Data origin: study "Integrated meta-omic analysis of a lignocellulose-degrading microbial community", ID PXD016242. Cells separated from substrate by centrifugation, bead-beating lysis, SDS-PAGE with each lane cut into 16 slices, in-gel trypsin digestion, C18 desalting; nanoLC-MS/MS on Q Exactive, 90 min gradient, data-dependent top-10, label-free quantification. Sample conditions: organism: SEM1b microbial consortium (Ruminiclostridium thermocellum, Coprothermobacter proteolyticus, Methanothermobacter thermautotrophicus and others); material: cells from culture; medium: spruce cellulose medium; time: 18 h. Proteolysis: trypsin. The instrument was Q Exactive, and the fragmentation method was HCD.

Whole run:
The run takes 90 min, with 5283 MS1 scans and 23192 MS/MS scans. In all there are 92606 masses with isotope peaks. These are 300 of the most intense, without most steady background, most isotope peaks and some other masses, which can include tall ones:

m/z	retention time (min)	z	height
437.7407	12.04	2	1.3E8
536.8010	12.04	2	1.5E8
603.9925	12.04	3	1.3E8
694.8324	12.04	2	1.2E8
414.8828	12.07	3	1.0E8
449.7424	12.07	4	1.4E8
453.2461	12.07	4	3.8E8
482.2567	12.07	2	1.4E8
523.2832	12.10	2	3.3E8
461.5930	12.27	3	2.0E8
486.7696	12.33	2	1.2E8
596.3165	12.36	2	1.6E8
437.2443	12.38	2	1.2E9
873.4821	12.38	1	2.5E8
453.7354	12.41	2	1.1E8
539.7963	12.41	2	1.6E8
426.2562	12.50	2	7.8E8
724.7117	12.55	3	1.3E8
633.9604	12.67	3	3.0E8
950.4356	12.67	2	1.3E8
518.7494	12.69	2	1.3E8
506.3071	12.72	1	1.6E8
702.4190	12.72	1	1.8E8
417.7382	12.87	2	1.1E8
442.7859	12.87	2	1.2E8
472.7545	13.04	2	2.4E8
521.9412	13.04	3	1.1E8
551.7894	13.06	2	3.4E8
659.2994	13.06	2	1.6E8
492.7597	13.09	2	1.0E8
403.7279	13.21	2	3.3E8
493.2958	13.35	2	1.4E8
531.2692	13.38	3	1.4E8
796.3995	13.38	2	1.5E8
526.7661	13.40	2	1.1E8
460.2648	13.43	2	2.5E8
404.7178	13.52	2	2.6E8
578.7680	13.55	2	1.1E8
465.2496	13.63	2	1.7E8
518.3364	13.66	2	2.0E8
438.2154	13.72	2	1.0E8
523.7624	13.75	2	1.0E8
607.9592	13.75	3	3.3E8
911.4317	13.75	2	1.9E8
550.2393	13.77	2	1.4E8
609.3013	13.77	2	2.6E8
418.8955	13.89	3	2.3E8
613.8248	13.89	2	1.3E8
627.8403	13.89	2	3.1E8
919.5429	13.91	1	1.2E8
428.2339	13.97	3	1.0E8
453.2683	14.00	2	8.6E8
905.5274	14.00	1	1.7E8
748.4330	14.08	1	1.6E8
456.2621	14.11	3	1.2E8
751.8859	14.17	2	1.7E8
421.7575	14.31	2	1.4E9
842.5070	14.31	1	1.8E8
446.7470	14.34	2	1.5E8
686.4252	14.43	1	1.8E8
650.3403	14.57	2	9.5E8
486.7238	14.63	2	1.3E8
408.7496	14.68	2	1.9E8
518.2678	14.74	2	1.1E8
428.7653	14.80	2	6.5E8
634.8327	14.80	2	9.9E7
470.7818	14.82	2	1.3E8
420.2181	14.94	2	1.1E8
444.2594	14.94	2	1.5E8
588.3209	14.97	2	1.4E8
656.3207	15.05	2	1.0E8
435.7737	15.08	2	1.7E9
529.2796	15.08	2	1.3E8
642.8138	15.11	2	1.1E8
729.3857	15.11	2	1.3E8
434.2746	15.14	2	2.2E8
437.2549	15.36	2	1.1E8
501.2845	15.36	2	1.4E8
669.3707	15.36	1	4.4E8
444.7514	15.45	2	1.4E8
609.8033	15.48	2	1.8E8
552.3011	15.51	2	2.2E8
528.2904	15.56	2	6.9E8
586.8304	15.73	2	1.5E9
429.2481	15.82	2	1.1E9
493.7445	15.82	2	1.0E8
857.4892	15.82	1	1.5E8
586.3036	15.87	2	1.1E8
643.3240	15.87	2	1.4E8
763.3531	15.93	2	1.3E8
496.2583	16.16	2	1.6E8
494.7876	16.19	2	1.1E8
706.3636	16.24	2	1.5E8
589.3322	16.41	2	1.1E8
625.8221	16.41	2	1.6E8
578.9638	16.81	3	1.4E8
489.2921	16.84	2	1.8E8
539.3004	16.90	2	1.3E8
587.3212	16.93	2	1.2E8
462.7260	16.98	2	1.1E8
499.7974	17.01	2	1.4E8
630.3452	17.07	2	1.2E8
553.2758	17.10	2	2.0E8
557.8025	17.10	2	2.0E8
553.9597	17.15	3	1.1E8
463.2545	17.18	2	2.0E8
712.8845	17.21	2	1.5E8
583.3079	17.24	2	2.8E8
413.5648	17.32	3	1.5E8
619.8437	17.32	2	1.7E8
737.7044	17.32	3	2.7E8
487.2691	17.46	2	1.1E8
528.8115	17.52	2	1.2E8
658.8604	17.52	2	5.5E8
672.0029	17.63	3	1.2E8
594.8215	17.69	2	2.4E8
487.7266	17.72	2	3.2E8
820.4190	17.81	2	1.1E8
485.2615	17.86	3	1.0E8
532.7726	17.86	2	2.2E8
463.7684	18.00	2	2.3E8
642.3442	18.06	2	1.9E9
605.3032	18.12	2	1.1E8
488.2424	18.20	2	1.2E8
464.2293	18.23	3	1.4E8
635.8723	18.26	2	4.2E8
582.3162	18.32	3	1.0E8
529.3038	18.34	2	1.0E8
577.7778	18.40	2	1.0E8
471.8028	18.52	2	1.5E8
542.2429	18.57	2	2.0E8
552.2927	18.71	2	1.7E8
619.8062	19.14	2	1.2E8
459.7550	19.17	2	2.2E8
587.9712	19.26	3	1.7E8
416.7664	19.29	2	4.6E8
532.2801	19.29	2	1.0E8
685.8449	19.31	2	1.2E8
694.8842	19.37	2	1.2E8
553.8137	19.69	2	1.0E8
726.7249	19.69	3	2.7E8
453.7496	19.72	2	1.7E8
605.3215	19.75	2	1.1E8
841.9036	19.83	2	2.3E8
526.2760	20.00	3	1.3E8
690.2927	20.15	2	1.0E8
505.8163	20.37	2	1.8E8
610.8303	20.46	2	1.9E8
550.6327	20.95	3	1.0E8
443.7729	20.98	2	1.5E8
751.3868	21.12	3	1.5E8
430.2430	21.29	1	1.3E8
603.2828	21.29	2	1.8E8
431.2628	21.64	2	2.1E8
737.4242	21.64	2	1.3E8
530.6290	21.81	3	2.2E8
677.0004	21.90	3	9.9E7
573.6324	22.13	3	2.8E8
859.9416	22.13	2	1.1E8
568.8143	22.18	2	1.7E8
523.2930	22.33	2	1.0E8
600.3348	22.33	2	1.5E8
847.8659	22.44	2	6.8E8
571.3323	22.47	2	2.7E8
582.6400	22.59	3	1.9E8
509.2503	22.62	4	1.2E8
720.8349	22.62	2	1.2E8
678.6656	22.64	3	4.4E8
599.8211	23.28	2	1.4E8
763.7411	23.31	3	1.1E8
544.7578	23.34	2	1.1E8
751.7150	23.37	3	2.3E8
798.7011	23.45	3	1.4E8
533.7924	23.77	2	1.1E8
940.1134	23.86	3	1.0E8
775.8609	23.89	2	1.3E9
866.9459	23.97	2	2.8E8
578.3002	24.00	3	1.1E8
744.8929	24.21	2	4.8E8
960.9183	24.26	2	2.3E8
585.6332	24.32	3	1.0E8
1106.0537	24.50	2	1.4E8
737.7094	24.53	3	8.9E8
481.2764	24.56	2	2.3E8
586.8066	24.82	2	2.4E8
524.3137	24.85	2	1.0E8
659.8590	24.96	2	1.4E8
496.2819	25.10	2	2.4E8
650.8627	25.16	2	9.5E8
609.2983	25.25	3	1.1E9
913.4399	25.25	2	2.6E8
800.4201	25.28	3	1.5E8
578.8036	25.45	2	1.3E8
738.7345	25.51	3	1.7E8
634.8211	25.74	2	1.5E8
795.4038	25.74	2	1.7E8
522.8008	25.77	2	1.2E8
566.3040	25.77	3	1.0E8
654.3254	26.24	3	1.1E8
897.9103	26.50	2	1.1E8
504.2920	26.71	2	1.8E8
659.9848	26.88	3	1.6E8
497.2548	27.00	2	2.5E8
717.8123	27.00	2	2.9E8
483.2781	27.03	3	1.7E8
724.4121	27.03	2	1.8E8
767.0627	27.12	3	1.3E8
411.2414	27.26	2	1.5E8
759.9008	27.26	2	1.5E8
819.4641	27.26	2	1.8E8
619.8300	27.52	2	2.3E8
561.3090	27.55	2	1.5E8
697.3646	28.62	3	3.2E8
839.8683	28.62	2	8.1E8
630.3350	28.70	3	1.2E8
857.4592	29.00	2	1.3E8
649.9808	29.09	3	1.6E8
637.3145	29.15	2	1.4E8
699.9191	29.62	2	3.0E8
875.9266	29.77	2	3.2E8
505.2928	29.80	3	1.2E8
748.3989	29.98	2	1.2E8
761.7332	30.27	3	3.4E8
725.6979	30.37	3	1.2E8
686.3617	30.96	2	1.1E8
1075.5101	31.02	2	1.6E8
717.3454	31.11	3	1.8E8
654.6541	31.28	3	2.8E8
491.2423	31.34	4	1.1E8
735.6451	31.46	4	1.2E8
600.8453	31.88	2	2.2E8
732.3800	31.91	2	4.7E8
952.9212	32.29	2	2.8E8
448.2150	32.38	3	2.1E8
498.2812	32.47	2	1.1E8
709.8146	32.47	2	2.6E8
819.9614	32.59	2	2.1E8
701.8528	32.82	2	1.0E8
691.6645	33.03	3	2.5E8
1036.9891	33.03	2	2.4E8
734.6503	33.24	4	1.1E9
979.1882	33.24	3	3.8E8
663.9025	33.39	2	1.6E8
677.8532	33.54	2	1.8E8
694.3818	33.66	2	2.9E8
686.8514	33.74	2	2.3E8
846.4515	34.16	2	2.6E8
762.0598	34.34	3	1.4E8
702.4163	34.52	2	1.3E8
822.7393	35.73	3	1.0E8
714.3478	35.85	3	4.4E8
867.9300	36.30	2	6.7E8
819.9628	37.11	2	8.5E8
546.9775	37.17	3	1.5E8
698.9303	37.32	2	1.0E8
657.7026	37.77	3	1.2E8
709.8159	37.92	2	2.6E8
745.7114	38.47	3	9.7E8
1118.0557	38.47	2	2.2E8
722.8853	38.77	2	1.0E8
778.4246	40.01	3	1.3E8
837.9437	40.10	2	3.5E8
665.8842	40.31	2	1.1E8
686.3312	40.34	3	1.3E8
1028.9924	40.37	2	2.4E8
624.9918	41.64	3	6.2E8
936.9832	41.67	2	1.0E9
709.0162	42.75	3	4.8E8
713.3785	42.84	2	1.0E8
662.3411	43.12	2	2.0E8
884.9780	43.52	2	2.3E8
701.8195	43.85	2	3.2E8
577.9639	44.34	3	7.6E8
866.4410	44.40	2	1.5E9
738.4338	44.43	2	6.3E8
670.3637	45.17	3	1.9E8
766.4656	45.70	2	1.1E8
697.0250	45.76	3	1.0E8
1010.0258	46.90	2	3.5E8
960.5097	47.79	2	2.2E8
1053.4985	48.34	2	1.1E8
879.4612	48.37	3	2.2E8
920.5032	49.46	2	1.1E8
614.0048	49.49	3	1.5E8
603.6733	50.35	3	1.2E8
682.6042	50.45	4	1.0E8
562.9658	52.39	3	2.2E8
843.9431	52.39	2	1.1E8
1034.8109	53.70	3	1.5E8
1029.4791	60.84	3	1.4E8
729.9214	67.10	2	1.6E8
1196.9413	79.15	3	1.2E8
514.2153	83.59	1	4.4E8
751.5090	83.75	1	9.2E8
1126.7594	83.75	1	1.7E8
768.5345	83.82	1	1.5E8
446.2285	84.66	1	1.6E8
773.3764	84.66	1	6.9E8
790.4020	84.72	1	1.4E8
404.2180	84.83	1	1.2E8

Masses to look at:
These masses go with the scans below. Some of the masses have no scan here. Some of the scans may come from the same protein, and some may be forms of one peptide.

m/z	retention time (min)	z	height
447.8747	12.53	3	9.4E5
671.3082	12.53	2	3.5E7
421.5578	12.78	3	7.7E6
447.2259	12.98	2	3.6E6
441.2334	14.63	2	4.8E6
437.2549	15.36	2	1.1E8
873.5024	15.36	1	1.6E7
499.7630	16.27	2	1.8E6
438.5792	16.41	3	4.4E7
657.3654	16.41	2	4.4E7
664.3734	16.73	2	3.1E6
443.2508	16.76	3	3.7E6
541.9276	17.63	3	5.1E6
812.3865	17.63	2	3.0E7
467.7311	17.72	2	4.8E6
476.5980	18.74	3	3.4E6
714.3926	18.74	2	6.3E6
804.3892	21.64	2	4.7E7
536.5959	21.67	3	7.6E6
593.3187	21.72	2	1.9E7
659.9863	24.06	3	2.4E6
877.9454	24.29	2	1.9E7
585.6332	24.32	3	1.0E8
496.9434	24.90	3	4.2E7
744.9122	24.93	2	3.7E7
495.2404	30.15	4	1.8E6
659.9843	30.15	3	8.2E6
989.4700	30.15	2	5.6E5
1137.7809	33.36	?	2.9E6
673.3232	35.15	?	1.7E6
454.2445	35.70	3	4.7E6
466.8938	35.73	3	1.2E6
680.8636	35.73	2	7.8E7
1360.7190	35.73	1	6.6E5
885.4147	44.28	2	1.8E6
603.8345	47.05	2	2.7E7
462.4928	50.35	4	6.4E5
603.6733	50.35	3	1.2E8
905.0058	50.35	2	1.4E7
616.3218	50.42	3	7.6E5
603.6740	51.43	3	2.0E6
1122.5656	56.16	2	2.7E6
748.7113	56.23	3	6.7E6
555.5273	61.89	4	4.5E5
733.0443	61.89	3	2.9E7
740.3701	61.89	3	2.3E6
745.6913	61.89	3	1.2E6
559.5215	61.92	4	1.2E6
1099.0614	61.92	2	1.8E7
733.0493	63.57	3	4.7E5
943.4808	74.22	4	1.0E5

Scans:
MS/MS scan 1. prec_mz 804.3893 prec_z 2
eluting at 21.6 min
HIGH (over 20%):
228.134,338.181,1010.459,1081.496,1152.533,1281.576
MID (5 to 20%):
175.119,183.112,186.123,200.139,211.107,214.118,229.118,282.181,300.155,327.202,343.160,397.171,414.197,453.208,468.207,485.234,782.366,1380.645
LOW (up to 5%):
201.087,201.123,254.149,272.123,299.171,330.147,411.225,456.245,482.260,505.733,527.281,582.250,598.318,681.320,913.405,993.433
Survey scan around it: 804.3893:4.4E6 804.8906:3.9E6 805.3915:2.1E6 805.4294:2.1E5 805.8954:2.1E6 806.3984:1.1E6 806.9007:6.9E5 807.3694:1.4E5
What it could be:
  INVEAAPMTVEDYR, probability 99%
Fragment assignments: 175.12: y1 | 183.11: int TV-H2O | 186.12: int NV-CO | 200.14: a2 | 201.09: int EA | 201.12: int TV | 211.11: b2-NH3 | 214.12: int NV | 228.13: b2 | 229.12: int VE | 272.12: int EAA | 300.16: int VEA | 327.20: b3 | 330.15: int PMT | 338.18: y2 | 343.16: int NVE | 414.20: int NVEA | 453.21: y3 | 456.25: b4 | 505.73: y8++ | 527.28: b5 | 582.25: y4 | 598.32: b6 | 681.32: y5 | 782.37: y6 | 913.41: y7 | 993.43: y8-NH3 | 1010.46: y8 | 1081.50: y9 | 1152.53: y10 | 1281.58: y11 | 1380.65: y12

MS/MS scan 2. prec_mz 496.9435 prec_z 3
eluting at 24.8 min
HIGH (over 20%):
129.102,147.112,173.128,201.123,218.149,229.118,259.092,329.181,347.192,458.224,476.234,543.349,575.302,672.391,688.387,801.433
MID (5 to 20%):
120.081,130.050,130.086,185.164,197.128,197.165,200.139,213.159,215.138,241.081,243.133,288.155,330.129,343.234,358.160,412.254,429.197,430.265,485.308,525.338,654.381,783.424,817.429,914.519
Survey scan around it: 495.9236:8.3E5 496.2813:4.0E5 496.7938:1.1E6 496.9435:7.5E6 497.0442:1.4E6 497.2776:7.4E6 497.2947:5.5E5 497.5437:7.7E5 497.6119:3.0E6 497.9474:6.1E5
What it could be:
  KTLSLEEIVEEAK, probability 99%
Fragment assignments: 129.10: y1-H2O | 130.09: y1-NH3 | 147.11: y1 | 185.16: int IV-CO | 197.13: int TL-H2O | 200.14: y2-H2O | 201.12: y2-NH3 | 213.16: int IV | 215.14: int TL | 218.15: y2 | 229.12: int VE | 241.08: int EE-H2O | 243.13: int LE | 259.09: int EE | 288.16: y5++ | 329.18: y3-H2O | 330.13: int EEA | 343.23: b3 | 347.19: y3 | 358.16: int VEE | 412.25: b4-H2O | 429.20: int VEEA | 430.27: b4 | 458.22: y4-H2O | 476.23: y4 | 525.34: b5-H2O | 543.35: b5 | 575.30: y5 | 654.38: b6-H2O | 672.39: b6 | 688.39: y6 | 783.42: b7-H2O | 801.43: b7 | 817.43: y7 | 914.52: b8

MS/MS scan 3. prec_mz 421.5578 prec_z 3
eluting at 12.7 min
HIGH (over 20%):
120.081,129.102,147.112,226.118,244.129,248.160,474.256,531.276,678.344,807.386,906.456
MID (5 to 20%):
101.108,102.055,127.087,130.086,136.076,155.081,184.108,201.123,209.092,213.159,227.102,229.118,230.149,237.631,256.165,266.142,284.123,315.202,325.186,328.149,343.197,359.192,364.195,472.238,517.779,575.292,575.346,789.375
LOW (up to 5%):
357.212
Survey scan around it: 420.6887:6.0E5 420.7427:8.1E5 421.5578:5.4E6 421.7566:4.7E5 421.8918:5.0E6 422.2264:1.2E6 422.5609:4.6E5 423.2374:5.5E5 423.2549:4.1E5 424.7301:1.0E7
What it could be: no confident match

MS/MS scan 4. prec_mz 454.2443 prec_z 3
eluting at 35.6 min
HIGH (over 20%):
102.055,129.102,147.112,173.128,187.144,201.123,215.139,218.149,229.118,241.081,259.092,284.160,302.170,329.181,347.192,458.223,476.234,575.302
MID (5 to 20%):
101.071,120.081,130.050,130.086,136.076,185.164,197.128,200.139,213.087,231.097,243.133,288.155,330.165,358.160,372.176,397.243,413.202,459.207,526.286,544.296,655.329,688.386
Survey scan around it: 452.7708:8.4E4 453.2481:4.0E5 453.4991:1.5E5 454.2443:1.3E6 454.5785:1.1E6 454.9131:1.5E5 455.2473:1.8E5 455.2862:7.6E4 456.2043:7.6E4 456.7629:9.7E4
Relative to scan 2, the neutral mass is about 128.10 Da lighter. Recurring here: scan 2's y1, y2, y3, y4, y5, y5++ and y6. Moved by the same mass: scan 2's b3 to 215.14 (b2 here), b4 to 302.17 (b3 here), b6 to 544.30 (b5 here).
What it could be:
  TLSLEEIVEEAK, probability 99%
Fragment assignments: 102.06: Imm-E | 129.10: y1-H2O | 130.09: y1-NH3 | 147.11: y1 | 187.14: a2 | 197.13: b2-H2O | 200.14: y2-H2O | 201.12: y2-NH3 | 215.14: b2 | 218.15: y2 | 229.12: int VE | 231.10: int EE-CO | 241.08: int EE-H2O | 243.13: int LE | 259.09: int EE | 284.16: b3-H2O | 288.16: y5++ | 302.17: b3 | 329.18: y3-H2O | 330.17: y3-NH3 | 347.19: y3 | 358.16: int VEE | 372.18: int LEE | 397.24: b4-H2O | 458.22: y4-H2O | 459.21: y4-NH3 | 476.23: y4 | 526.29: b5-H2O | 544.30: b5 | 575.30: y5 | 655.33: b6-H2O | 688.39: y6

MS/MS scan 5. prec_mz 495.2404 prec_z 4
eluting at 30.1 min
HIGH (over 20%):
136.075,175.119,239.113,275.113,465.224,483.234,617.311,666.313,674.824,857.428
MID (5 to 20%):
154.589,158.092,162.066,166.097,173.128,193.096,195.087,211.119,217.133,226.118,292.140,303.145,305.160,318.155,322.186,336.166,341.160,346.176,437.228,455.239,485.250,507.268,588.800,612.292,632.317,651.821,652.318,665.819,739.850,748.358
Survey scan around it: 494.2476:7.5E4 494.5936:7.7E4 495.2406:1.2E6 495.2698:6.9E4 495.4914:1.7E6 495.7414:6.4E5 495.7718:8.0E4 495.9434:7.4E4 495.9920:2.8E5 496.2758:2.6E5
What it could be:
  HTPFFN[Deamidated]GYRPQFYFR, probability 99%
Fragment assignments: 136.08: Imm-Y | 158.09: y1-NH3 | 175.12: y1 | 211.12: a2 | 226.12: int PQ | 239.11: b2 | 305.16: y2-NH3 | 318.16: b3-H2O | 322.19: y2 | 336.17: b3 | 346.18: int TPF | 455.24: a4 | 465.22: b4-H2O | 483.23: b4 | 485.25: y3 | 507.27: y7++ | 588.80: y8++ | 612.29: b5-H2O | 617.31: y9++ | 632.32: y4 | 666.31: y10-NH3++ | 674.82: y10++ | 739.85: y11-NH3++ | 748.36: y11++ | 857.43: y6

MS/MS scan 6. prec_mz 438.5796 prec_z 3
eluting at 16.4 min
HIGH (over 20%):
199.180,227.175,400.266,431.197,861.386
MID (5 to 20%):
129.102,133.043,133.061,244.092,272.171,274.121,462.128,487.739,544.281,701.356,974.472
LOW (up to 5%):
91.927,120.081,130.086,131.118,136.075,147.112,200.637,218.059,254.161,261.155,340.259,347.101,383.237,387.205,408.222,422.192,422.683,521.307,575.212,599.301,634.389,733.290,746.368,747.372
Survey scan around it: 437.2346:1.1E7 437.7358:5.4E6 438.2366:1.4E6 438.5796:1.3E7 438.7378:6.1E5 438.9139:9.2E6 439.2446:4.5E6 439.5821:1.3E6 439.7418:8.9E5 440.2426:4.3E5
What it could be:
  LLLIC[Carbamidomethyl]GEDPRK, probability 99%
Fragment assignments: 129.10: y1-H2O | 130.09: y1-NH3 | 133.04: Imm-C(cam) | 147.11: y1 | 199.18: a2 | 200.64: y3++ | 218.06: int C[Carbamidomethyl]G | 227.18: b2 | 254.16: int PR | 274.12: int IC[Carbamidomethyl] | 340.26: b3 | 347.10: int C[Carbamidomethyl]GE | 383.24: y3-NH3 | 387.21: int LIC[Carbamidomethyl] | 400.27: y3 | 422.19: y7-H2O++ | 422.68: y7-NH3++ | 431.20: y7++ | 462.13: int C[Carbamidomethyl]GED | 487.74: y8++ | 544.28: y9++ | 701.36: y6 | 861.39: y7 | 974.47: y8

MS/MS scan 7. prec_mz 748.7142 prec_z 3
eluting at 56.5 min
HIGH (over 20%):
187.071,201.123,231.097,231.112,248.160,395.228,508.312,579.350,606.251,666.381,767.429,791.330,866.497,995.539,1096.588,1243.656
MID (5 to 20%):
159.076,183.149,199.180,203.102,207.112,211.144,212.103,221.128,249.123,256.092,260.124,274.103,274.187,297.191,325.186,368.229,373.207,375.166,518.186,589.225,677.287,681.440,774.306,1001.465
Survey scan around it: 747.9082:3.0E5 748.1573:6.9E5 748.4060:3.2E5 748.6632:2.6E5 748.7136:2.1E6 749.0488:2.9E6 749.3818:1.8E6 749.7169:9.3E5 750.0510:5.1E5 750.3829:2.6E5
What it could be:
  ADSFNAAGGPLFTEVTSALFTK, probability 99%
Fragment assignments: 159.08: a2 | 183.15: int PL-CO | 187.07: b2 | 201.12: int VT | 203.10: int TE-CO | 211.14: int PL | 212.10: int GGP | 221.13: int FT-CO | 231.10: int TE | 231.11: int FT-H2O | 248.16: y2 | 249.12: int FT | 256.09: b3-H2O | 260.12: int TSA | 274.10: b3 | 325.19: int GGPL | 373.21: int TSAL | 395.23: y3 | 508.31: y4 | 518.19: b5-NH3 | 579.35: y5 | 589.23: b6-NH3 | 606.25: b6 | 666.38: y6 | 677.29: b7 | 767.43: y7 | 774.31: b9-NH3 | 791.33: b9 | 866.50: y8 | 995.54: y9 | 1001.47: b11 | 1096.59: y10 | 1243.66: y11

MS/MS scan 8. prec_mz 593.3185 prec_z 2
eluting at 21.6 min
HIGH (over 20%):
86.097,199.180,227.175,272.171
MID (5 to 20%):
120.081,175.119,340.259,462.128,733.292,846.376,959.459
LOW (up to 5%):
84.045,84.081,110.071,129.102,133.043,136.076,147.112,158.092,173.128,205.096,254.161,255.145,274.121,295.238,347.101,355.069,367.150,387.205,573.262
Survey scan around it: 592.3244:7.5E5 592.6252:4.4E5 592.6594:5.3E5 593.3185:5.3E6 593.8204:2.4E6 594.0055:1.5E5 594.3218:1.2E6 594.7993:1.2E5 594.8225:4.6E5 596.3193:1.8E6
Compared with scan 6, this peptide measures about 128.09 Da lighter. Shared peaks include that scan's b2 and b3. Shifted by that mass, divided by the ion's charge: that scan's y3 to 272.17 (y2 here), y6 to 573.26 (y5 here), y7 to 733.29 (y6 here), y7++ to 367.15 (y6++ here), y8 to 846.38 (y7 here).
What it could be:
  LLLIC[Carbamidomethyl]GEDPR, probability 99%
Fragment assignments: 84.05: Imm-E-H2O | 86.10: Imm-L/I | 133.04: Imm-C(cam) | 158.09: y1-NH3 | 175.12: y1 | 199.18: a2 | 227.18: b2 | 254.16: y2-H2O | 255.15: y2-NH3 | 272.17: y2 | 274.12: int IC[Carbamidomethyl] | 340.26: b3 | 347.10: int C[Carbamidomethyl]GE | 367.15: y6++ | 387.21: int LIC[Carbamidomethyl] | 462.13: int C[Carbamidomethyl]GED | 573.26: y5 | 733.29: y6 | 846.38: y7 | 959.46: y8

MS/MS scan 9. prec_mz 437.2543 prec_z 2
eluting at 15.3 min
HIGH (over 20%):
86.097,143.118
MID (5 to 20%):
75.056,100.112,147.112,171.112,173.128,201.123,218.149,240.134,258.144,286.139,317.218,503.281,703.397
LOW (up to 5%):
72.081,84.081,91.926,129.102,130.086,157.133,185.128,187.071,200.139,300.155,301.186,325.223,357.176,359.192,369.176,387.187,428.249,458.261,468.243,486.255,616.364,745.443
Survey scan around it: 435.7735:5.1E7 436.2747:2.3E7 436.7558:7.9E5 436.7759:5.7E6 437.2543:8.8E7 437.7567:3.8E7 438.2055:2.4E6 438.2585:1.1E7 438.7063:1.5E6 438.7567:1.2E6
What it could be:
  GISLGEVAK, probability 99%
Fragment assignments: 72.08: Imm-V | 84.08: Imm-K-NH3 | 86.10: Imm-L/I | 129.10: y1-H2O | 130.09: y1-NH3 | 143.12: a2 | 147.11: y1 | 171.11: b2 | 187.07: int GE | 200.14: y2-H2O | 201.12: y2-NH3 | 218.15: y2 | 240.13: b3-H2O | 258.14: b3 | 286.14: int GEV | 300.16: int LGE | 317.22: y3 | 357.18: int GEVA | 387.19: int SLGE | 428.25: b5 | 486.26: y5-NH3 | 503.28: y5 | 616.36: y6 | 703.40: y7

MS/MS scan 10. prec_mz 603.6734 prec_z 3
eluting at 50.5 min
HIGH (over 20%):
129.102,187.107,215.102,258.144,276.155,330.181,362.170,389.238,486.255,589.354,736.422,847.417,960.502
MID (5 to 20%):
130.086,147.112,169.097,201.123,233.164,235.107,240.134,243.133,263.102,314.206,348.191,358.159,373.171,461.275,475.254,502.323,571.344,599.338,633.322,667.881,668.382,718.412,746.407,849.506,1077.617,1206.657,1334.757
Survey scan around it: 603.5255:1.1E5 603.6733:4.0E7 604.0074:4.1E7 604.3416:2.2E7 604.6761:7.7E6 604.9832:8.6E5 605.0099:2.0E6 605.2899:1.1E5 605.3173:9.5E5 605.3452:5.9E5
What it could be:
  VDFIKEDLIFSLLEK, probability 99%
Fragment assignments: 129.10: y1-H2O | 130.09: y1-NH3 | 147.11: y1 | 187.11: a2 | 201.12: int SL | 215.10: b2 | 235.11: int FS | 243.13: int LE | 258.14: y2-H2O | 263.10: int DF | 276.16: y2 | 314.21: int SLL | 330.18: int IFS-H2O | 348.19: int IFS | 358.16: int EDL | 362.17: b3 | 373.17: int KED | 389.24: y3 | 461.28: int LIFS | 475.25: b4 | 486.26: int IKED | 502.32: y4 | 571.34: y5-H2O | 589.35: y5 | 667.88: y11++ | 668.38: y11++ isotope | 718.41: y6-H2O | 736.42: y6 | 847.42: b7 | 849.51: y7 | 960.50: b8 | 1077.62: y9 | 1206.66: y10 | 1334.76: y11

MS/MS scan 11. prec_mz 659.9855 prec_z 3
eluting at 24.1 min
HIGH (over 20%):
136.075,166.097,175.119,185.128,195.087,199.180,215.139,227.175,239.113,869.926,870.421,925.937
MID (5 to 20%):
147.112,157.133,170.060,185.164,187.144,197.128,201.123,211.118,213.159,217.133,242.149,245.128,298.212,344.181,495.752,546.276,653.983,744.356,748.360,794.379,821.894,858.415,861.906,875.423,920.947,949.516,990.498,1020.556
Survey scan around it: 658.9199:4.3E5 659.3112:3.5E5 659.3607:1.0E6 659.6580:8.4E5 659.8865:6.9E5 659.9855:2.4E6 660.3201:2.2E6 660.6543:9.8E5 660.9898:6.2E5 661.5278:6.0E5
The same neutral mass as scan 5, at another charge, but 6 min earlier. A modification may sit on another residue here, which would move the fragments between the two sites. Recurring here: scan 5's b2, y1 and y11++.
What it could be:
  HTPFFNGYRPQ[Deamidated]FYFR, probability 90%
Fragment assignments: 136.08: Imm-Y | 175.12: y1 | 211.12: a2 | 239.11: b2 | 653.98: parent-H2O+++ | 744.36: b6 | 748.36: y11++ | 821.89: y12++ | 858.42: y6 | 861.91: y13-NH3++ | 870.42: y13++ | 920.95: y14++

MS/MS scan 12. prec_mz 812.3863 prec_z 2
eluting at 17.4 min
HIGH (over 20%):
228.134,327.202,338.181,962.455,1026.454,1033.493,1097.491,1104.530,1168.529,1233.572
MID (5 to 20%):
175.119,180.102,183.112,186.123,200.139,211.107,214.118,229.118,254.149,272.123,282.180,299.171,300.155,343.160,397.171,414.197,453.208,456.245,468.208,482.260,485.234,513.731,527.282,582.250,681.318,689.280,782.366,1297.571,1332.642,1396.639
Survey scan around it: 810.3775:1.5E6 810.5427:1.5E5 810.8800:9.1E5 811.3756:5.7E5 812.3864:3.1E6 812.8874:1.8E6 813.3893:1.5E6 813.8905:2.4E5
Compared with scan 1, the neutral mass is about 15.99 Da heavier. Recurring here: that scan's b4, b5, y1, y2, y3, y4, y5 and y6. Moved by the same mass, divided by the ion's charge: scan 1's y8 to 1026.45, y8++ to 513.73, y9 to 1097.49, y10 to 1168.53, y11 to 1297.57.
What it could be:
  INVEAAPM[Oxidation]TVEDYR, probability 99%
Fragment assignments: 175.12: y1 | 186.12: int NV-CO | 200.14: a2 | 211.11: b2-NH3 | 214.12: int NV | 228.13: b2 | 229.12: int VE | 272.12: int EAA | 300.16: int VEA | 327.20: b3 | 338.18: y2 | 343.16: int NVE | 414.20: int NVEA | 453.21: y3 | 456.25: b4 | 513.73: y8++ | 527.28: b5 | 582.25: y4 | 681.32: y5 | 689.28: int PM[Oxidation]TVED | 782.37: y6 | 962.46: y8-CH4SO | 1026.45: y8 | 1033.49: y9-CH4SO | 1097.49: y9 | 1104.53: y10-CH4SO | 1168.53: y10 | 1233.57: y11-CH4SO | 1297.57: y11 | 1332.64: y12-CH4SO | 1396.64: y12

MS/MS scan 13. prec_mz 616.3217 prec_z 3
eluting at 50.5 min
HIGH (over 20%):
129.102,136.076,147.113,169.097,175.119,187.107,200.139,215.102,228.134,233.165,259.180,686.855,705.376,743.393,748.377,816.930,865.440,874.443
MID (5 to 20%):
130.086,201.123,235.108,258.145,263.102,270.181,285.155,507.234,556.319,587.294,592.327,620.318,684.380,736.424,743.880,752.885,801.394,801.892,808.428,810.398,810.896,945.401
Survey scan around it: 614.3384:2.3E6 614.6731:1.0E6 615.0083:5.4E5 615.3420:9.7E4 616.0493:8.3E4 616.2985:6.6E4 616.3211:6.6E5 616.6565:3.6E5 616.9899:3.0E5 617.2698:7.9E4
What it could be:
  VDFIKEDLIFSLLEK + a calcium ion in place of two protons (+37.947 Da) (site open), probability 40%
  anything else, probability 60%
Fragment assignments: 129.10: y1-H2O | 130.09: y1-NH3 | 147.11: y1 | 187.11: a2 | 215.10: b2 | 258.15: y2-H2O | 686.86: y11++ | 736.42: y6 | 743.39: y12++ | 816.93: y13++ | 865.44: y14-H2O++ | 874.44: y14++

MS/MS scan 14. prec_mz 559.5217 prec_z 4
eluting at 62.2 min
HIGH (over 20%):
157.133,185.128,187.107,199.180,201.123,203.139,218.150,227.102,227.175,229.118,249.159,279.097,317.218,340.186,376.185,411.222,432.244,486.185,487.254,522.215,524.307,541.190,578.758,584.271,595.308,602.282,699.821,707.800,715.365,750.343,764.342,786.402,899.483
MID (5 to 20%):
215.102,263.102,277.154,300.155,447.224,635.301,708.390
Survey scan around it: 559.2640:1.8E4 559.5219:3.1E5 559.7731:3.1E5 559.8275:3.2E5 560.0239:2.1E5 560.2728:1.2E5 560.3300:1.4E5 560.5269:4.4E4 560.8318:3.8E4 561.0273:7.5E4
What it could be:
  LLYLEDEELLEELYDVAK with a calcium ion in place of two protons (+37.947 Da); the site is not settled, probability 40%
  anything else, probability 60%
Fragment assignments: 199.18: a2 | 201.12: y2-NH3 | 218.15: y2 | 227.18: b2 | 317.22: y3 | 432.24: y4 | 595.31: y5 | 708.39: y6

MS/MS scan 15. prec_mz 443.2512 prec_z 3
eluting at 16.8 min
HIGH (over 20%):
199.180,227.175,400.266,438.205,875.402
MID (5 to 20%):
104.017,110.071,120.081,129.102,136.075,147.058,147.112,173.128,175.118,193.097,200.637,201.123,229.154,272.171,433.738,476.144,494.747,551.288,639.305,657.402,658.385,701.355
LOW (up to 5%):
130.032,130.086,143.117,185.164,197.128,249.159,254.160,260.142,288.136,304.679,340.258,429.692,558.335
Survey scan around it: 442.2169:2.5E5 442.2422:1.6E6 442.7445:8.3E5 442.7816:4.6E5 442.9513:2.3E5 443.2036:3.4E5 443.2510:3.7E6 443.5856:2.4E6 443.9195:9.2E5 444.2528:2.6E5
Compared with scan 6, this peptide measures about 14.01 Da heavier. The peaks in common include that scan's b2, b3, y1, y3, y3++ and y6. Moved by the same mass, divided by the ion's charge: that scan's y7 to 875.40, y7++ to 438.21, y8++ to 494.75, y9++ to 551.29.
What it could be:
  LLLIC[Propionamide]GEDPRK, probability 90%
Fragment assignments: 129.10: y1-H2O | 130.09: y1-NH3 | 147.11: y1 | 199.18: a2 | 200.64: y3++ | 227.18: b2 | 254.16: int PR | 260.14: int IC[Propionamide]-CO | 288.14: int IC[Propionamide] | 340.26: b3 | 400.27: y3 | 429.69: y7-NH3++ | 438.21: y7++ | 476.14: int C[Propionamide]GED | 494.75: y8++ | 551.29: y9++ | 701.36: y6 | 875.40: y7

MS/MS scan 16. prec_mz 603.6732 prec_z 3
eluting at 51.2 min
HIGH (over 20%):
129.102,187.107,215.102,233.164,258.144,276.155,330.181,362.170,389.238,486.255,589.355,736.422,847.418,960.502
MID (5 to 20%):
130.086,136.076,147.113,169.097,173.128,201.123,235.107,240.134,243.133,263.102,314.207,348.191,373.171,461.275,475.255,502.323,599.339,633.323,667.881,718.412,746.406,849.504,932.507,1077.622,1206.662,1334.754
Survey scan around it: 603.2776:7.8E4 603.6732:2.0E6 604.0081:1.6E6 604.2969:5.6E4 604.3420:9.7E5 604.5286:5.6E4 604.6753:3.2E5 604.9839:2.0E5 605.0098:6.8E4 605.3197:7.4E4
The same precursor as scan 10. Shared peaks include scan 10's y4, y5, y6, y7, y9, y10, y11 and y11++.
What it could be:
  VDFIKEDLIFSLLEK, probability 99%
Fragment assignments: 129.10: y1-H2O | 130.09: y1-NH3 | 147.11: y1 | 173.13: int SL-CO | 187.11: a2 | 201.12: int SL | 215.10: b2 | 235.11: int FS | 243.13: int LE | 258.14: y2-H2O | 263.10: int DF | 276.16: y2 | 314.21: int SLL | 330.18: int IFS-H2O | 348.19: int IFS | 362.17: b3 | 373.17: int KED | 389.24: y3 | 461.28: int LIFS | 475.26: b4 | 486.26: int IKED | 502.32: y4 | 589.36: y5 | 667.88: y11++ | 718.41: y6-H2O | 736.42: y6 | 847.42: b7 | 849.50: y7 | 932.51: a8 | 960.50: b8 | 1077.62: y9 | 1206.66: y10 | 1334.75: y11

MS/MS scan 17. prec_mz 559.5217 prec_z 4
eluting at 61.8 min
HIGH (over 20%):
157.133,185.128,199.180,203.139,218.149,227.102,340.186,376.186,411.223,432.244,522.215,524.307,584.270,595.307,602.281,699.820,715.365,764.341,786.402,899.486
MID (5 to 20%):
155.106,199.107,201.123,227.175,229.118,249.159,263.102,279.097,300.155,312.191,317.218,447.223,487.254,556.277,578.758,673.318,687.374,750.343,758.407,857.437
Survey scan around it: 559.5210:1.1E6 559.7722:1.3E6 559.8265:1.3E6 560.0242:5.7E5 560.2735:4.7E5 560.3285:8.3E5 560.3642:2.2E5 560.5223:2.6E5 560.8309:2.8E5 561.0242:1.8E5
What it could be:
  LLYLEDEELLEELYDVAK with a calcium ion in place of two protons (+37.947 Da); the site is not settled, probability 40%
  anything else, probability 60%
Fragment assignments: 199.18: a2 | 201.12: y2-NH3 | 218.15: y2 | 227.18: b2 | 317.22: y3 | 432.24: y4 | 595.31: y5

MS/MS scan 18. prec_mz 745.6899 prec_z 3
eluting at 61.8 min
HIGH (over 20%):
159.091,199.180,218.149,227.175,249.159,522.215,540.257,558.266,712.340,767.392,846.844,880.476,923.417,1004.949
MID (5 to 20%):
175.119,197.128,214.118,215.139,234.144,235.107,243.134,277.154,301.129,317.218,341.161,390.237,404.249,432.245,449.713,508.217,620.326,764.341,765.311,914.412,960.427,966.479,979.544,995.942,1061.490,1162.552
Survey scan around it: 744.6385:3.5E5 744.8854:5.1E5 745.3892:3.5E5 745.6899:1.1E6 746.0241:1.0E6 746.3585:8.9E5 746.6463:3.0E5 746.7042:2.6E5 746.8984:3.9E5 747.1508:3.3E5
What it could be:
  LLYLEDEELLEELYDVAK, carrying a calcium ion in place of two protons (+37.947 Da) at an undetermined site, probability 40%
  anything else, probability 60%
Fragment assignments: 199.18: a2 | 215.14: int LE-CO | 218.15: y2 | 227.18: b2 | 243.13: int LE | 249.16: int LY-CO | 277.15: int LY | 317.22: y3 | 390.24: b3 | 432.25: y4 | 914.41: y15-H2O++ | 923.42: y15++ | 966.48: y8 | 995.94: y16-H2O++ | 1004.95: y16++ | 1061.49: y17++

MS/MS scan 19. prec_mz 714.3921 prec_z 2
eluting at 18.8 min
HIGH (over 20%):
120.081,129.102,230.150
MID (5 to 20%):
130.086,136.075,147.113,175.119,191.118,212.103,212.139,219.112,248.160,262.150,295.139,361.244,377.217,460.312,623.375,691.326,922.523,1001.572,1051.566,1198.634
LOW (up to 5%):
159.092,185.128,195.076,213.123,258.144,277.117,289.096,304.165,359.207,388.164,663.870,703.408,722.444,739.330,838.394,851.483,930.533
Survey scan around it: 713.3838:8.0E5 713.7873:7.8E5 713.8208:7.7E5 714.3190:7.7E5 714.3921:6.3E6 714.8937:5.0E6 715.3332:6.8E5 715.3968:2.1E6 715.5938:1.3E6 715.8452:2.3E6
What it could be:
  TKFEAEVYVLTK, probability 99%
Fragment assignments: 120.08: Imm-F | 129.10: y1-H2O | 130.09: y1-NH3 | 136.08: Imm-Y | 147.11: y1 | 212.14: b2-H2O | 213.12: b2-NH3 | 230.15: b2 | 248.16: y2 | 277.12: int FE | 359.21: b3-H2O | 361.24: y3 | 377.22: b3 | 460.31: y4 | 623.38: y5 | 663.87: y11++ | 722.44: y6 | 851.48: y7 | 922.52: y8 | 1051.57: y9 | 1198.63: y10

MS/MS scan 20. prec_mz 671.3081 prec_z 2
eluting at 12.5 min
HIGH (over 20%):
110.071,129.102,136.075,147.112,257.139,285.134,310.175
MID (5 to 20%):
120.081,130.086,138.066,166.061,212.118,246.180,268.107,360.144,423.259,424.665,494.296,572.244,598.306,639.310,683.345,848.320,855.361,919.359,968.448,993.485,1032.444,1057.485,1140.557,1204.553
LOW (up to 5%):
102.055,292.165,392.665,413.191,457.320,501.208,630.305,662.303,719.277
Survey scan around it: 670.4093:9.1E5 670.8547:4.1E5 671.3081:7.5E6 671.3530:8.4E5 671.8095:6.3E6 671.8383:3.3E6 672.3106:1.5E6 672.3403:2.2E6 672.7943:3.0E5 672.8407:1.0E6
What it could be:
  HFTDAM[Oxidation]EAIYK, probability 99%
Fragment assignments: 102.06: Imm-E | 110.07: Imm-H | 120.08: Imm-F | 129.10: y1-H2O | 130.09: y1-NH3 | 136.08: Imm-Y | 147.11: y1 | 257.14: a2 | 285.13: b2 | 292.17: y2-H2O | 310.18: y2 | 360.14: b6++ | 423.26: y3 | 424.67: b7++ | 494.30: y4 | 501.21: b4 | 572.24: b5 | 639.31: parent-CH4SO++ | 662.30: parent-H2O++ | 719.28: b6 | 848.32: b7 | 855.36: b8-CH4SO | 919.36: b8 | 968.45: b9-CH4SO | 993.49: y9-CH4SO | 1032.44: b9 | 1057.49: y9 | 1140.56: y10-CH4SO | 1204.55: y10

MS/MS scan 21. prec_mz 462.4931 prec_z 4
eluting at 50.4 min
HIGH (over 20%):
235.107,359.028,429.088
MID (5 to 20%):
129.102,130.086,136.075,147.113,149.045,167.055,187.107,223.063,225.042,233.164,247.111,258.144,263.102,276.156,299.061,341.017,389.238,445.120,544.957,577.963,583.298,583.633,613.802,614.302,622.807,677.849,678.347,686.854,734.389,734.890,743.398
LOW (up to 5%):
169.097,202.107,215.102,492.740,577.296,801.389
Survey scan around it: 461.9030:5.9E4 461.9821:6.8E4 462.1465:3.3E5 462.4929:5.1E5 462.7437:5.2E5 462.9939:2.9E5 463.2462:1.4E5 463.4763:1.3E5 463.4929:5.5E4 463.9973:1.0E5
Against scan 10, the neutral mass is about 37.94 Da heavier. Shared peaks include that scan's b2, y1, y2 and y3. Shifted by that mass, divided by the ion's charge: scan 10's y11++ to 686.85.
What it could be:
  VDFIKEDLIFSLLEK with a calcium ion in place of two protons (+37.947 Da) (unlocalised), probability 90%
Fragment assignments: 129.10: y1-H2O | 130.09: y1-NH3 | 147.11: y1 | 187.11: a2 | 215.10: b2 | 258.14: y2-H2O | 276.16: y2 | 389.24: y3 | 544.96: y13+++ | 583.30: y14+++ | 583.63: y14+++ isotope | 613.80: y10-H2O++ | 614.30: y10-H2O++ isotope | 622.81: y10++ | 677.85: y11-H2O++ | 678.35: y11-NH3++ | 686.85: y11++ | 734.39: y12-H2O++ | 734.89: y12-NH3++ | 743.40: y12++

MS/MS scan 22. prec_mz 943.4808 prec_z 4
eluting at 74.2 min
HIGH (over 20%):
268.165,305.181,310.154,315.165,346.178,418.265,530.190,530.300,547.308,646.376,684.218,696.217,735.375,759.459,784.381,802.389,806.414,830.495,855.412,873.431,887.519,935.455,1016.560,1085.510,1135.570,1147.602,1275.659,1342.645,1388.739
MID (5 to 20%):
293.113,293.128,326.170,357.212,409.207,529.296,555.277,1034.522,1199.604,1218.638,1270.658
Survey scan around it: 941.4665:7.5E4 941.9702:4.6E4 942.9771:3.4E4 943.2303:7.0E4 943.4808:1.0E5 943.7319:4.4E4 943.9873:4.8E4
What it could be: unassigned

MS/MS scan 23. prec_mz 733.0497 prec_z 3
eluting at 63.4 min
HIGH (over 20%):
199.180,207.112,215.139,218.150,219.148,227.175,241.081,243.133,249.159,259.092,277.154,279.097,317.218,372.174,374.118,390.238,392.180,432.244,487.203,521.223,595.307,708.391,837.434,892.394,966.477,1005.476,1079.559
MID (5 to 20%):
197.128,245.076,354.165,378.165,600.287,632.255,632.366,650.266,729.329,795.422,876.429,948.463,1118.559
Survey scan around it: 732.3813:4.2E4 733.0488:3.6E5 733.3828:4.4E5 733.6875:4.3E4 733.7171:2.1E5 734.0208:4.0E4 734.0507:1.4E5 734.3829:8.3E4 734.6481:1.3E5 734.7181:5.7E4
What it could be:
  LLYLEDEELLEELYDVAK, probability 90%
Fragment assignments: 199.18: a2 | 215.14: int LE-CO | 218.15: y2 | 227.18: b2 | 241.08: int EE-H2O | 243.13: int LE | 245.08: int ED | 249.16: int LY-CO | 259.09: int EE | 277.15: int LY | 279.10: int YD | 317.22: y3 | 354.17: int EEL-H2O | 372.17: int EEL | 374.12: int EDE | 378.17: int YDV | 390.24: b3 | 392.18: int LYD | 432.24: y4 | 487.20: int LEDE | 521.22: int YLED | 595.31: y5 | 632.37: b5 | 708.39: y6 | 837.43: y7 | 876.43: b7 | 948.46: y8-H2O | 966.48: y8 | 1005.48: b8 | 1079.56: y9 | 1118.56: b9

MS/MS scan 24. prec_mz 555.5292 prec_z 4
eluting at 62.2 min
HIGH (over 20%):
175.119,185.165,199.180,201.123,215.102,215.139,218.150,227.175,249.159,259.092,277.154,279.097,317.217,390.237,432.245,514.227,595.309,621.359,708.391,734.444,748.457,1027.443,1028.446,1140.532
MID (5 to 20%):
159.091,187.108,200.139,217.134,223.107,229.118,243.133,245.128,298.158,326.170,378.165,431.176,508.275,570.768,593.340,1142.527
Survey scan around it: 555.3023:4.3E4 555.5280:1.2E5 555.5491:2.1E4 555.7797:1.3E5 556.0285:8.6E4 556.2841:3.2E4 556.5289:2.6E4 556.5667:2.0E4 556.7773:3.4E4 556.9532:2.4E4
Compared with scan 23, the neutral mass is about 21.96 Da heavier. The peaks in common include scan 23's b2, b3, y2, y3, y4, y5 and y6. Shifted by that mass: that scan's b9 to 1140.53.
What it could be:
  LLYLEDEELLEELYDVAK and a sodium ion in place of a proton (+21.982 Da), position not fixed by the fragments, probability 90%
Fragment assignments: 187.11: int DV-CO | 199.18: a2 | 200.14: y2-H2O | 201.12: y2-NH3 | 215.10: int DV | 215.14: int EL-CO | 218.15: y2 | 227.18: b2 | 243.13: int EL | 249.16: int LY-CO | 259.09: int EE | 277.15: int LY | 279.10: int YD | 298.16: y5++ | 317.22: y3 | 378.17: int YDV | 390.24: b3 | 432.25: y4 | 595.31: y5 | 708.39: y6 | 1140.53: b9

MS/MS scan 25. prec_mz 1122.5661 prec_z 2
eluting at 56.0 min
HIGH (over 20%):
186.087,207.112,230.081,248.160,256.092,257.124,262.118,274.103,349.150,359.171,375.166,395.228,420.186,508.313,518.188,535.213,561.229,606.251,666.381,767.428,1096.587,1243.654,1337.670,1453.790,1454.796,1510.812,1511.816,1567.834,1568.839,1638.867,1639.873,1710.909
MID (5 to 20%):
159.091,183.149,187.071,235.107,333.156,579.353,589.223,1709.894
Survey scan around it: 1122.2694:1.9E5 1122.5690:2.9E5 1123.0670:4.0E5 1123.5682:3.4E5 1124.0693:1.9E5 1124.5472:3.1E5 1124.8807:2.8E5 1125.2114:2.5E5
The same neutral mass as scan 7, in a different charge state. Shared peaks include that scan's y2, y3, y4, y5, y6, y7, y10 and y11.
What it could be:
  ADSFNAAGGPLFTEVTSALFTK, probability 99%
Fragment assignments: 186.09: int NA | 187.07: b2 | 207.11: int SF-CO | 235.11: int SF | 248.16: y2 | 256.09: b3-H2O | 257.12: int NAA | 262.12: int FN | 274.10: b3 | 333.16: int FNA | 349.15: int SFN | 395.23: y3 | 420.19: int SFNA | 508.31: y4 | 518.19: b5-NH3 | 535.21: b5 | 579.35: y5 | 589.22: b6-NH3 | 606.25: b6 | 666.38: y6 | 767.43: y7 | 1096.59: y10 | 1243.65: y11 | 1453.79: y13 | 1454.80: y13 isotope | 1510.81: y14 | 1511.82: y14 isotope | 1567.83: y15 | 1568.84: y15 isotope | 1638.87: y16 | 1639.87: y16 isotope | 1709.89: y17 | 1710.91: y17 isotope

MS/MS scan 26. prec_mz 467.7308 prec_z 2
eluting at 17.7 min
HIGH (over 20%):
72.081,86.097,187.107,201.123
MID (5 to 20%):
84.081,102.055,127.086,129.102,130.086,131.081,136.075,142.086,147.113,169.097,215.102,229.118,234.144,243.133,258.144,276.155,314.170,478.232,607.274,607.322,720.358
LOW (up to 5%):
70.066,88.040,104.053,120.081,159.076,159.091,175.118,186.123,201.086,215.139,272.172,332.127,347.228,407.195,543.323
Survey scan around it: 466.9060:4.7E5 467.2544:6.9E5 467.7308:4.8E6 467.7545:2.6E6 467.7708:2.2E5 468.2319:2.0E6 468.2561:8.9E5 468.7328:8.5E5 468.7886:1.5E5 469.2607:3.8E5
What it could be:
  DVIEMAEK, probability 45%
  DVLEMAEK, probability 45%
Leucine and isoleucine cannot be told apart here.
Fragment assignments, assuming the first: 72.08: Imm-V | 84.08: Imm-K-NH3 | 86.10: Imm-L/I | 88.04: a1 | 102.06: Imm-E | 104.05: Imm-M | 129.10: y1-H2O | 130.09: y1-NH3 | 147.11: y1 | 187.11: a2 | 201.09: int AE | 215.10: b2 | 215.14: int IE-CO | 243.13: int IE | 258.14: y2-H2O | 276.16: y2 | 332.13: int EMA | 478.23: y4 | 607.27: y5 | 720.36: y6

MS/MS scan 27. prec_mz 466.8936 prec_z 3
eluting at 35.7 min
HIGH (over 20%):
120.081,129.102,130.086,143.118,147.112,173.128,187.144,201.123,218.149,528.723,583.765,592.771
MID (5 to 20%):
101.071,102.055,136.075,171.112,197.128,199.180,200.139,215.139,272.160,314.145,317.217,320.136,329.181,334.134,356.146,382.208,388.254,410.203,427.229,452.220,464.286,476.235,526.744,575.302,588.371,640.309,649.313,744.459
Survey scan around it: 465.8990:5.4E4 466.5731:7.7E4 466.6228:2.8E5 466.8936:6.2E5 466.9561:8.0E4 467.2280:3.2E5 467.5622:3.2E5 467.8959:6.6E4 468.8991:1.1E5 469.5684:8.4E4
Against scan 4, this peptide measures about 37.95 Da heavier. Shared peaks include scan 4's b2, y1, y2, y4 and y5.
What it could be:
  TLSLEEIVEEAK, carrying a calcium ion in place of two protons (+37.947 Da) at an undetermined site, probability 90%
Fragment assignments: 102.06: Imm-E | 129.10: y1-H2O | 130.09: y1-NH3 | 147.11: y1 | 187.14: a2 | 197.13: b2-H2O | 200.14: y2-H2O | 201.12: y2-NH3 | 215.14: b2 | 218.15: y2 | 329.18: y3-H2O | 476.24: y4 | 575.30: y5 | 583.77: y10-H2O++ | 592.77: y10++ | 640.31: y11-H2O++ | 649.31: y11++

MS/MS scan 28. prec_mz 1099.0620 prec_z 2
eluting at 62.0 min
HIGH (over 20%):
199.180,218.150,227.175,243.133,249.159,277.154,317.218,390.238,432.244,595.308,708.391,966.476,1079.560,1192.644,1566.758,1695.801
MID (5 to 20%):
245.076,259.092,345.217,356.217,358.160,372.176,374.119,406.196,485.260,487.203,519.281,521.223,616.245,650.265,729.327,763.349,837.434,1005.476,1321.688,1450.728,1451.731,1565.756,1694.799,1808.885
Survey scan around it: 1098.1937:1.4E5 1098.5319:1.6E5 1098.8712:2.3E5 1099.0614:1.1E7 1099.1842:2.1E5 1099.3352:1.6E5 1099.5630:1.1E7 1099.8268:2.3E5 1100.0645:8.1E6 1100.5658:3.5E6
The same neutral mass as scan 23, at another charge. The peaks in common include scan 23's y2, y3, y4, y5, y6, y7, y8 and y9.
What it could be:
  LLYLEDEELLEELYDVAK, probability 99%
Fragment assignments: 199.18: a2 | 218.15: y2 | 227.18: b2 | 243.13: int LE | 245.08: int ED | 249.16: int LY-CO | 259.09: int EE | 277.15: int LY | 317.22: y3 | 356.22: int ELL | 358.16: int LED | 372.18: int EEL | 374.12: int EDE | 390.24: b3 | 406.20: int YLE | 432.24: y4 | 485.26: int EELL | 487.20: int LEDE | 519.28: int LYLE | 521.22: int YLED | 595.31: y5 | 708.39: y6 | 837.43: y7 | 966.48: y8 | 1005.48: b8 | 1079.56: y9 | 1192.64: y10 | 1321.69: y11 | 1450.73: y12 | 1451.73: y12 isotope | 1565.76: y13 | 1566.76: y13 isotope | 1694.80: y14 | 1695.80: y14 isotope

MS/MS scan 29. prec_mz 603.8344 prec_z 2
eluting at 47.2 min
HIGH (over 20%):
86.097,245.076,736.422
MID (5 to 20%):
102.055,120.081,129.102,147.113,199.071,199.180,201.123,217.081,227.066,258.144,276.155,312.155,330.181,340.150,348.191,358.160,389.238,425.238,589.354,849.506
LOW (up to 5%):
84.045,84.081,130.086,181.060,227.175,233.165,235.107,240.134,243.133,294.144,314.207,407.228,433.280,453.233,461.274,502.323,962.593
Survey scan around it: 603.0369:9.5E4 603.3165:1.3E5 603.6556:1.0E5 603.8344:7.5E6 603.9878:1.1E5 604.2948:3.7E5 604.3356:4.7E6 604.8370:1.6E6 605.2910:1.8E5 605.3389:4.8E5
Compared with scan 16, this peptide measures about 602.34 Da lighter. Recurring here: that scan's y1, y2, y3, y4, y5, y6 and y7. Shifted by that mass: scan 16's b7 to 245.08 (b2 here), b8 to 358.16 (b3 here).
What it could be:
  EDLIFSLLEK, probability 99%
Fragment assignments: 84.05: Imm-E-H2O | 84.08: Imm-K-NH3 | 86.10: Imm-L/I | 102.06: a1 | 120.08: Imm-F | 129.10: y1-H2O | 130.09: y1-NH3 | 147.11: y1 | 199.18: int LI-CO | 201.12: int SL | 217.08: a2 | 227.07: b2-H2O | 227.18: int LI | 235.11: int FS | 243.13: int LE | 245.08: b2 | 258.14: y2-H2O | 276.16: y2 | 314.21: int SLL | 330.18: int IFS-H2O | 340.15: b3-H2O | 348.19: int IFS | 358.16: b3 | 389.24: y3 | 453.23: b4-H2O | 461.27: int LIFS | 502.32: y4 | 589.35: y5 | 736.42: y6 | 849.51: y7 | 962.59: y8

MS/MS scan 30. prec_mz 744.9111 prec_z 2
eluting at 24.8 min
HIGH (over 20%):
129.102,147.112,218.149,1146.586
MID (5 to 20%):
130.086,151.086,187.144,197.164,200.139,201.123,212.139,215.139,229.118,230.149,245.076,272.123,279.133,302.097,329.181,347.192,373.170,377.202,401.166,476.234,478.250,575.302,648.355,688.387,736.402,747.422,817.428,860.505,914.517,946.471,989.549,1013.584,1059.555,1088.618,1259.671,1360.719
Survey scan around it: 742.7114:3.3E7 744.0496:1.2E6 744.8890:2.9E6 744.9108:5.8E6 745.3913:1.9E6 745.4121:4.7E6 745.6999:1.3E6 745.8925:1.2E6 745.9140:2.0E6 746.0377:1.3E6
Same neutral mass as scan 2, at another charge and at about the same time. Recurring here: scan 2's b8, y1, y2, y3, y4, y5, y6 and y7.
What it could be:
  KTLSLEEIVEEAK, probability 99%
Fragment assignments: 129.10: y1-H2O | 130.09: y1-NH3 | 147.11: y1 | 187.14: int TL-CO | 200.14: y2-H2O | 201.12: y2-NH3 | 212.14: b2-H2O | 215.14: int TL | 218.15: y2 | 229.12: int VE | 230.15: b2 | 329.18: y3-H2O | 347.19: y3 | 476.23: y4 | 575.30: y5 | 688.39: y6 | 736.40: parent-NH3++ | 817.43: y7 | 914.52: b8 | 946.47: y8 | 1013.58: b9 | 1059.56: y9 | 1146.59: y10 | 1259.67: y11 | 1360.72: y12

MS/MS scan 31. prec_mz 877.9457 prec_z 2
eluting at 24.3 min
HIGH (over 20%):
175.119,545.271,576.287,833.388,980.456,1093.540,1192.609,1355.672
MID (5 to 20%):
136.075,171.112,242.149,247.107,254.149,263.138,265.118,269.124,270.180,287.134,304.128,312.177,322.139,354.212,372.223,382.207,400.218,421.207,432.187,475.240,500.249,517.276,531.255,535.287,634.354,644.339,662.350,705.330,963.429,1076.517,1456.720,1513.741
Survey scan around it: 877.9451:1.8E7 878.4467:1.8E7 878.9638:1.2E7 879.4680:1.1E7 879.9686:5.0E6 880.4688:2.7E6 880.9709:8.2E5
What it could be:
  AGIGTYVIFQETYHR, probability 99%
Fragment assignments: 136.08: Imm-Y | 171.11: int GI | 175.12: y1 | 242.15: b3 | 247.11: int TY-H2O | 263.14: int YV | 265.12: int TY | 304.13: int GTY-H2O | 312.18: y2 | 322.14: int GTY | 372.22: a5 | 382.21: b5-H2O | 400.22: b5 | 421.21: int GTYV | 475.24: y3 | 545.27: b6-H2O | 576.29: y4 | 634.35: a7 | 644.34: b7-H2O | 662.35: b7 | 705.33: y5 | 833.39: y6 | 963.43: y7-NH3 | 980.46: y7 | 1076.52: y8-NH3 | 1093.54: y8 | 1192.61: y9 | 1355.67: y10 | 1456.72: y11 | 1513.74: y12

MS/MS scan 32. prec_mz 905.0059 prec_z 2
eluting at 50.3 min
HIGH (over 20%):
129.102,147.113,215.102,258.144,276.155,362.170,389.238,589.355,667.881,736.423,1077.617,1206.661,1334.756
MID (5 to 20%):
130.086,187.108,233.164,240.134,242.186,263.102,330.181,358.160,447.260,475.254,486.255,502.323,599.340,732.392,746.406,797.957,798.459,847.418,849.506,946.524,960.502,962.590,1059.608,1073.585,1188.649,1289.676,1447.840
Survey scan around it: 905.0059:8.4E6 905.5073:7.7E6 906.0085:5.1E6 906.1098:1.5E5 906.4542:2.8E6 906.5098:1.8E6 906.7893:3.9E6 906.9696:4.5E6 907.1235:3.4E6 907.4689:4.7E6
Same neutral mass as scan 16, in a different charge state. Recurring here: that scan's y4, y5, y6, y7, y9, y10, y11 and y11++.
What it could be:
  VDFIKEDLIFSLLEK, probability 99%
Fragment assignments: 129.10: y1-H2O | 130.09: y1-NH3 | 147.11: y1 | 187.11: a2 | 215.10: b2 | 242.19: int IK | 258.14: y2-H2O | 263.10: int DF | 276.16: y2 | 358.16: int EDL | 362.17: b3 | 389.24: y3 | 447.26: a4 | 475.25: b4 | 486.26: int IKED | 502.32: y4 | 589.36: y5 | 667.88: y11++ | 732.39: b6 | 736.42: y6 | 797.96: y13++ | 798.46: y13++ isotope | 847.42: b7 | 849.51: y7 | 960.50: b8 | 962.59: y8 | 1059.61: y9-H2O | 1073.59: b9 | 1077.62: y9 | 1188.65: y10-H2O | 1206.66: y10 | 1289.68: b11-H2O | 1334.76: y11 | 1447.84: y12

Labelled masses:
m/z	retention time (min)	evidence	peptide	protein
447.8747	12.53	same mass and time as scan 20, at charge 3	HFTDAM[Oxidation]EAIYK	Biotin and thiamin synthesis associated (A3DD60)
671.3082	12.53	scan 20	HFTDAM[Oxidation]EAIYK	Biotin and thiamin synthesis associated (A3DD60)
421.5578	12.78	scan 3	unassigned	-
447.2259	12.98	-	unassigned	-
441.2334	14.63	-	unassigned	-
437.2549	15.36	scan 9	GISLGEVAK	Biotin and thiamin synthesis associated (A3DD60)
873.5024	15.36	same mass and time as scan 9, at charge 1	GISLGEVAK	Biotin and thiamin synthesis associated (A3DD60)
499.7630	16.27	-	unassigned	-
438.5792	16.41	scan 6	LLLIC[Carbamidomethyl]GEDPRK	Biotin and thiamin synthesis associated (A3DD60)
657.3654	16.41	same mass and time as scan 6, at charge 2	LLLIC[Carbamidomethyl]GEDPRK	Biotin and thiamin synthesis associated (A3DD60)
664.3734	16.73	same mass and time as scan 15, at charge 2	LLLIC[Propionamide]GEDPRK	Biotin and thiamin synthesis associated (A3DD60)
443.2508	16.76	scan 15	LLLIC[Propionamide]GEDPRK	Biotin and thiamin synthesis associated (A3DD60)
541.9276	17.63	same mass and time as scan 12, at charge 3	INVEAAPM[Oxidation]TVEDYR	Biotin and thiamin synthesis associated (A3DD60)
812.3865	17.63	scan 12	INVEAAPM[Oxidation]TVEDYR	Biotin and thiamin synthesis associated (A3DD60)
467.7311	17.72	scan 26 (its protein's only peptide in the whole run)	DVIEMAEK (I or L uncertain)	larC (rests on one peptide)
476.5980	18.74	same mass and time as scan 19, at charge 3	TKFEAEVYVLTK	tuf
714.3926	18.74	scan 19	TKFEAEVYVLTK	tuf
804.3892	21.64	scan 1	INVEAAPMTVEDYR	Biotin and thiamin synthesis associated (A3DD60)
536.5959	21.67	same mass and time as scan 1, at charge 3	INVEAAPMTVEDYR	Biotin and thiamin synthesis associated (A3DD60)
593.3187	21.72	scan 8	LLLIC[Carbamidomethyl]GEDPR	Biotin and thiamin synthesis associated (A3DD60)
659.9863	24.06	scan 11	HTPFFNGYRPQ[Deamidated]FYFR	tuf
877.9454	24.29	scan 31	AGIGTYVIFQETYHR	Biotin and thiamin synthesis associated (A3DD60)
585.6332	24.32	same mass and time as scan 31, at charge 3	AGIGTYVIFQETYHR	Biotin and thiamin synthesis associated (A3DD60)
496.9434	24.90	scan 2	KTLSLEEIVEEAK	Biotin and thiamin synthesis associated (A3DD60)
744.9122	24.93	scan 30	KTLSLEEIVEEAK	Biotin and thiamin synthesis associated (A3DD60)
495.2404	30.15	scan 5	HTPFFN[Deamidated]GYRPQFYFR	tuf
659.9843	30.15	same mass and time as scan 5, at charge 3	HTPFFN[Deamidated]GYRPQFYFR	tuf
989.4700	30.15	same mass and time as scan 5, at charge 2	HTPFFN[Deamidated]GYRPQFYFR	tuf
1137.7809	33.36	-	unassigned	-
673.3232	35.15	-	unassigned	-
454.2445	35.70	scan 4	TLSLEEIVEEAK	Biotin and thiamin synthesis associated (A3DD60)
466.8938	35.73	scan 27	TLSLEEIVEEAK with a calcium ion in place of two protons (+37.947 Da); the site is not settled	Biotin and thiamin synthesis associated (A3DD60)
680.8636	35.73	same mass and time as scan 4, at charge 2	TLSLEEIVEEAK	Biotin and thiamin synthesis associated (A3DD60)
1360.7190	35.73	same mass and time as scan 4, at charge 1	TLSLEEIVEEAK	Biotin and thiamin synthesis associated (A3DD60)
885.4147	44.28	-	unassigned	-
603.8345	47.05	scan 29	EDLIFSLLEK	Biotin and thiamin synthesis associated (A3DD60)
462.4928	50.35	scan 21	VDFIKEDLIFSLLEK, carrying a calcium ion in place of two protons (+37.947 Da) at an undetermined site	Biotin and thiamin synthesis associated (A3DD60)
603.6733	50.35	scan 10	VDFIKEDLIFSLLEK	Biotin and thiamin synthesis associated (A3DD60)
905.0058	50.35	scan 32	VDFIKEDLIFSLLEK	Biotin and thiamin synthesis associated (A3DD60)
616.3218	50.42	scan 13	VDFIKEDLIFSLLEK, carrying a calcium ion in place of two protons (+37.947 Da) at an undetermined site (only a guess)	Biotin and thiamin synthesis associated (A3DD60), if the peptide is right
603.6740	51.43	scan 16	VDFIKEDLIFSLLEK	Biotin and thiamin synthesis associated (A3DD60)
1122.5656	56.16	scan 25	ADSFNAAGGPLFTEVTSALFTK	Pyruvate flavodoxin/ferredoxin oxidoreductase domain protein (A3DI15)
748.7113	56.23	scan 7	ADSFNAAGGPLFTEVTSALFTK	Pyruvate flavodoxin/ferredoxin oxidoreductase domain protein (A3DI15)
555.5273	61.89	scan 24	LLYLEDEELLEELYDVAK, carrying a sodium ion in place of a proton (+21.982 Da) at an undetermined site	Biotin and thiamin synthesis associated (A3DD60)
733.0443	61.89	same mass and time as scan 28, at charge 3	LLYLEDEELLEELYDVAK	Biotin and thiamin synthesis associated (A3DD60)
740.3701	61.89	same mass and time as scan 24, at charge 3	LLYLEDEELLEELYDVAK and a sodium ion in place of a proton (+21.982 Da), position not fixed by the fragments	Biotin and thiamin synthesis associated (A3DD60)
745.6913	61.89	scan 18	LLYLEDEELLEELYDVAK + a calcium ion in place of two protons (+37.947 Da) (site open) (only a guess)	Biotin and thiamin synthesis associated (A3DD60), if the peptide is right
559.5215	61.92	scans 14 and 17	LLYLEDEELLEELYDVAK with a calcium ion in place of two protons (+37.947 Da) (unlocalised) (only a guess)	Biotin and thiamin synthesis associated (A3DD60), if the peptide is right
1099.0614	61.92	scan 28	LLYLEDEELLEELYDVAK	Biotin and thiamin synthesis associated (A3DD60)
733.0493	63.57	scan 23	LLYLEDEELLEELYDVAK	Biotin and thiamin synthesis associated (A3DD60)
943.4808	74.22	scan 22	unassigned	-

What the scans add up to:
- Scans 1, 2, 4, 6, 8, 9, 10, 12, 15, 16, 20, 21, 23, 24, 27, 28, 29, 30, 31 and 32: 11 peptides of Biotin and thiamin synthesis associated (Cthe_0654, A3DD60, Acetivibrio thermocellus). These scans cover residues 5-19, 40-66, 108-120, 130-140, 145-155, 162-175 and 180-194 of its 458 residues. Scans 13, 14, 17 and 18 may belong here too.
- Scans 5, 11 and 19: 2 peptides of Elongation factor Tu (tuf, A0A1H3D2Z4, Tepidimicrobium xylanilyticum). These scans cover residues 306-317 and 323-337 of its 397 residues.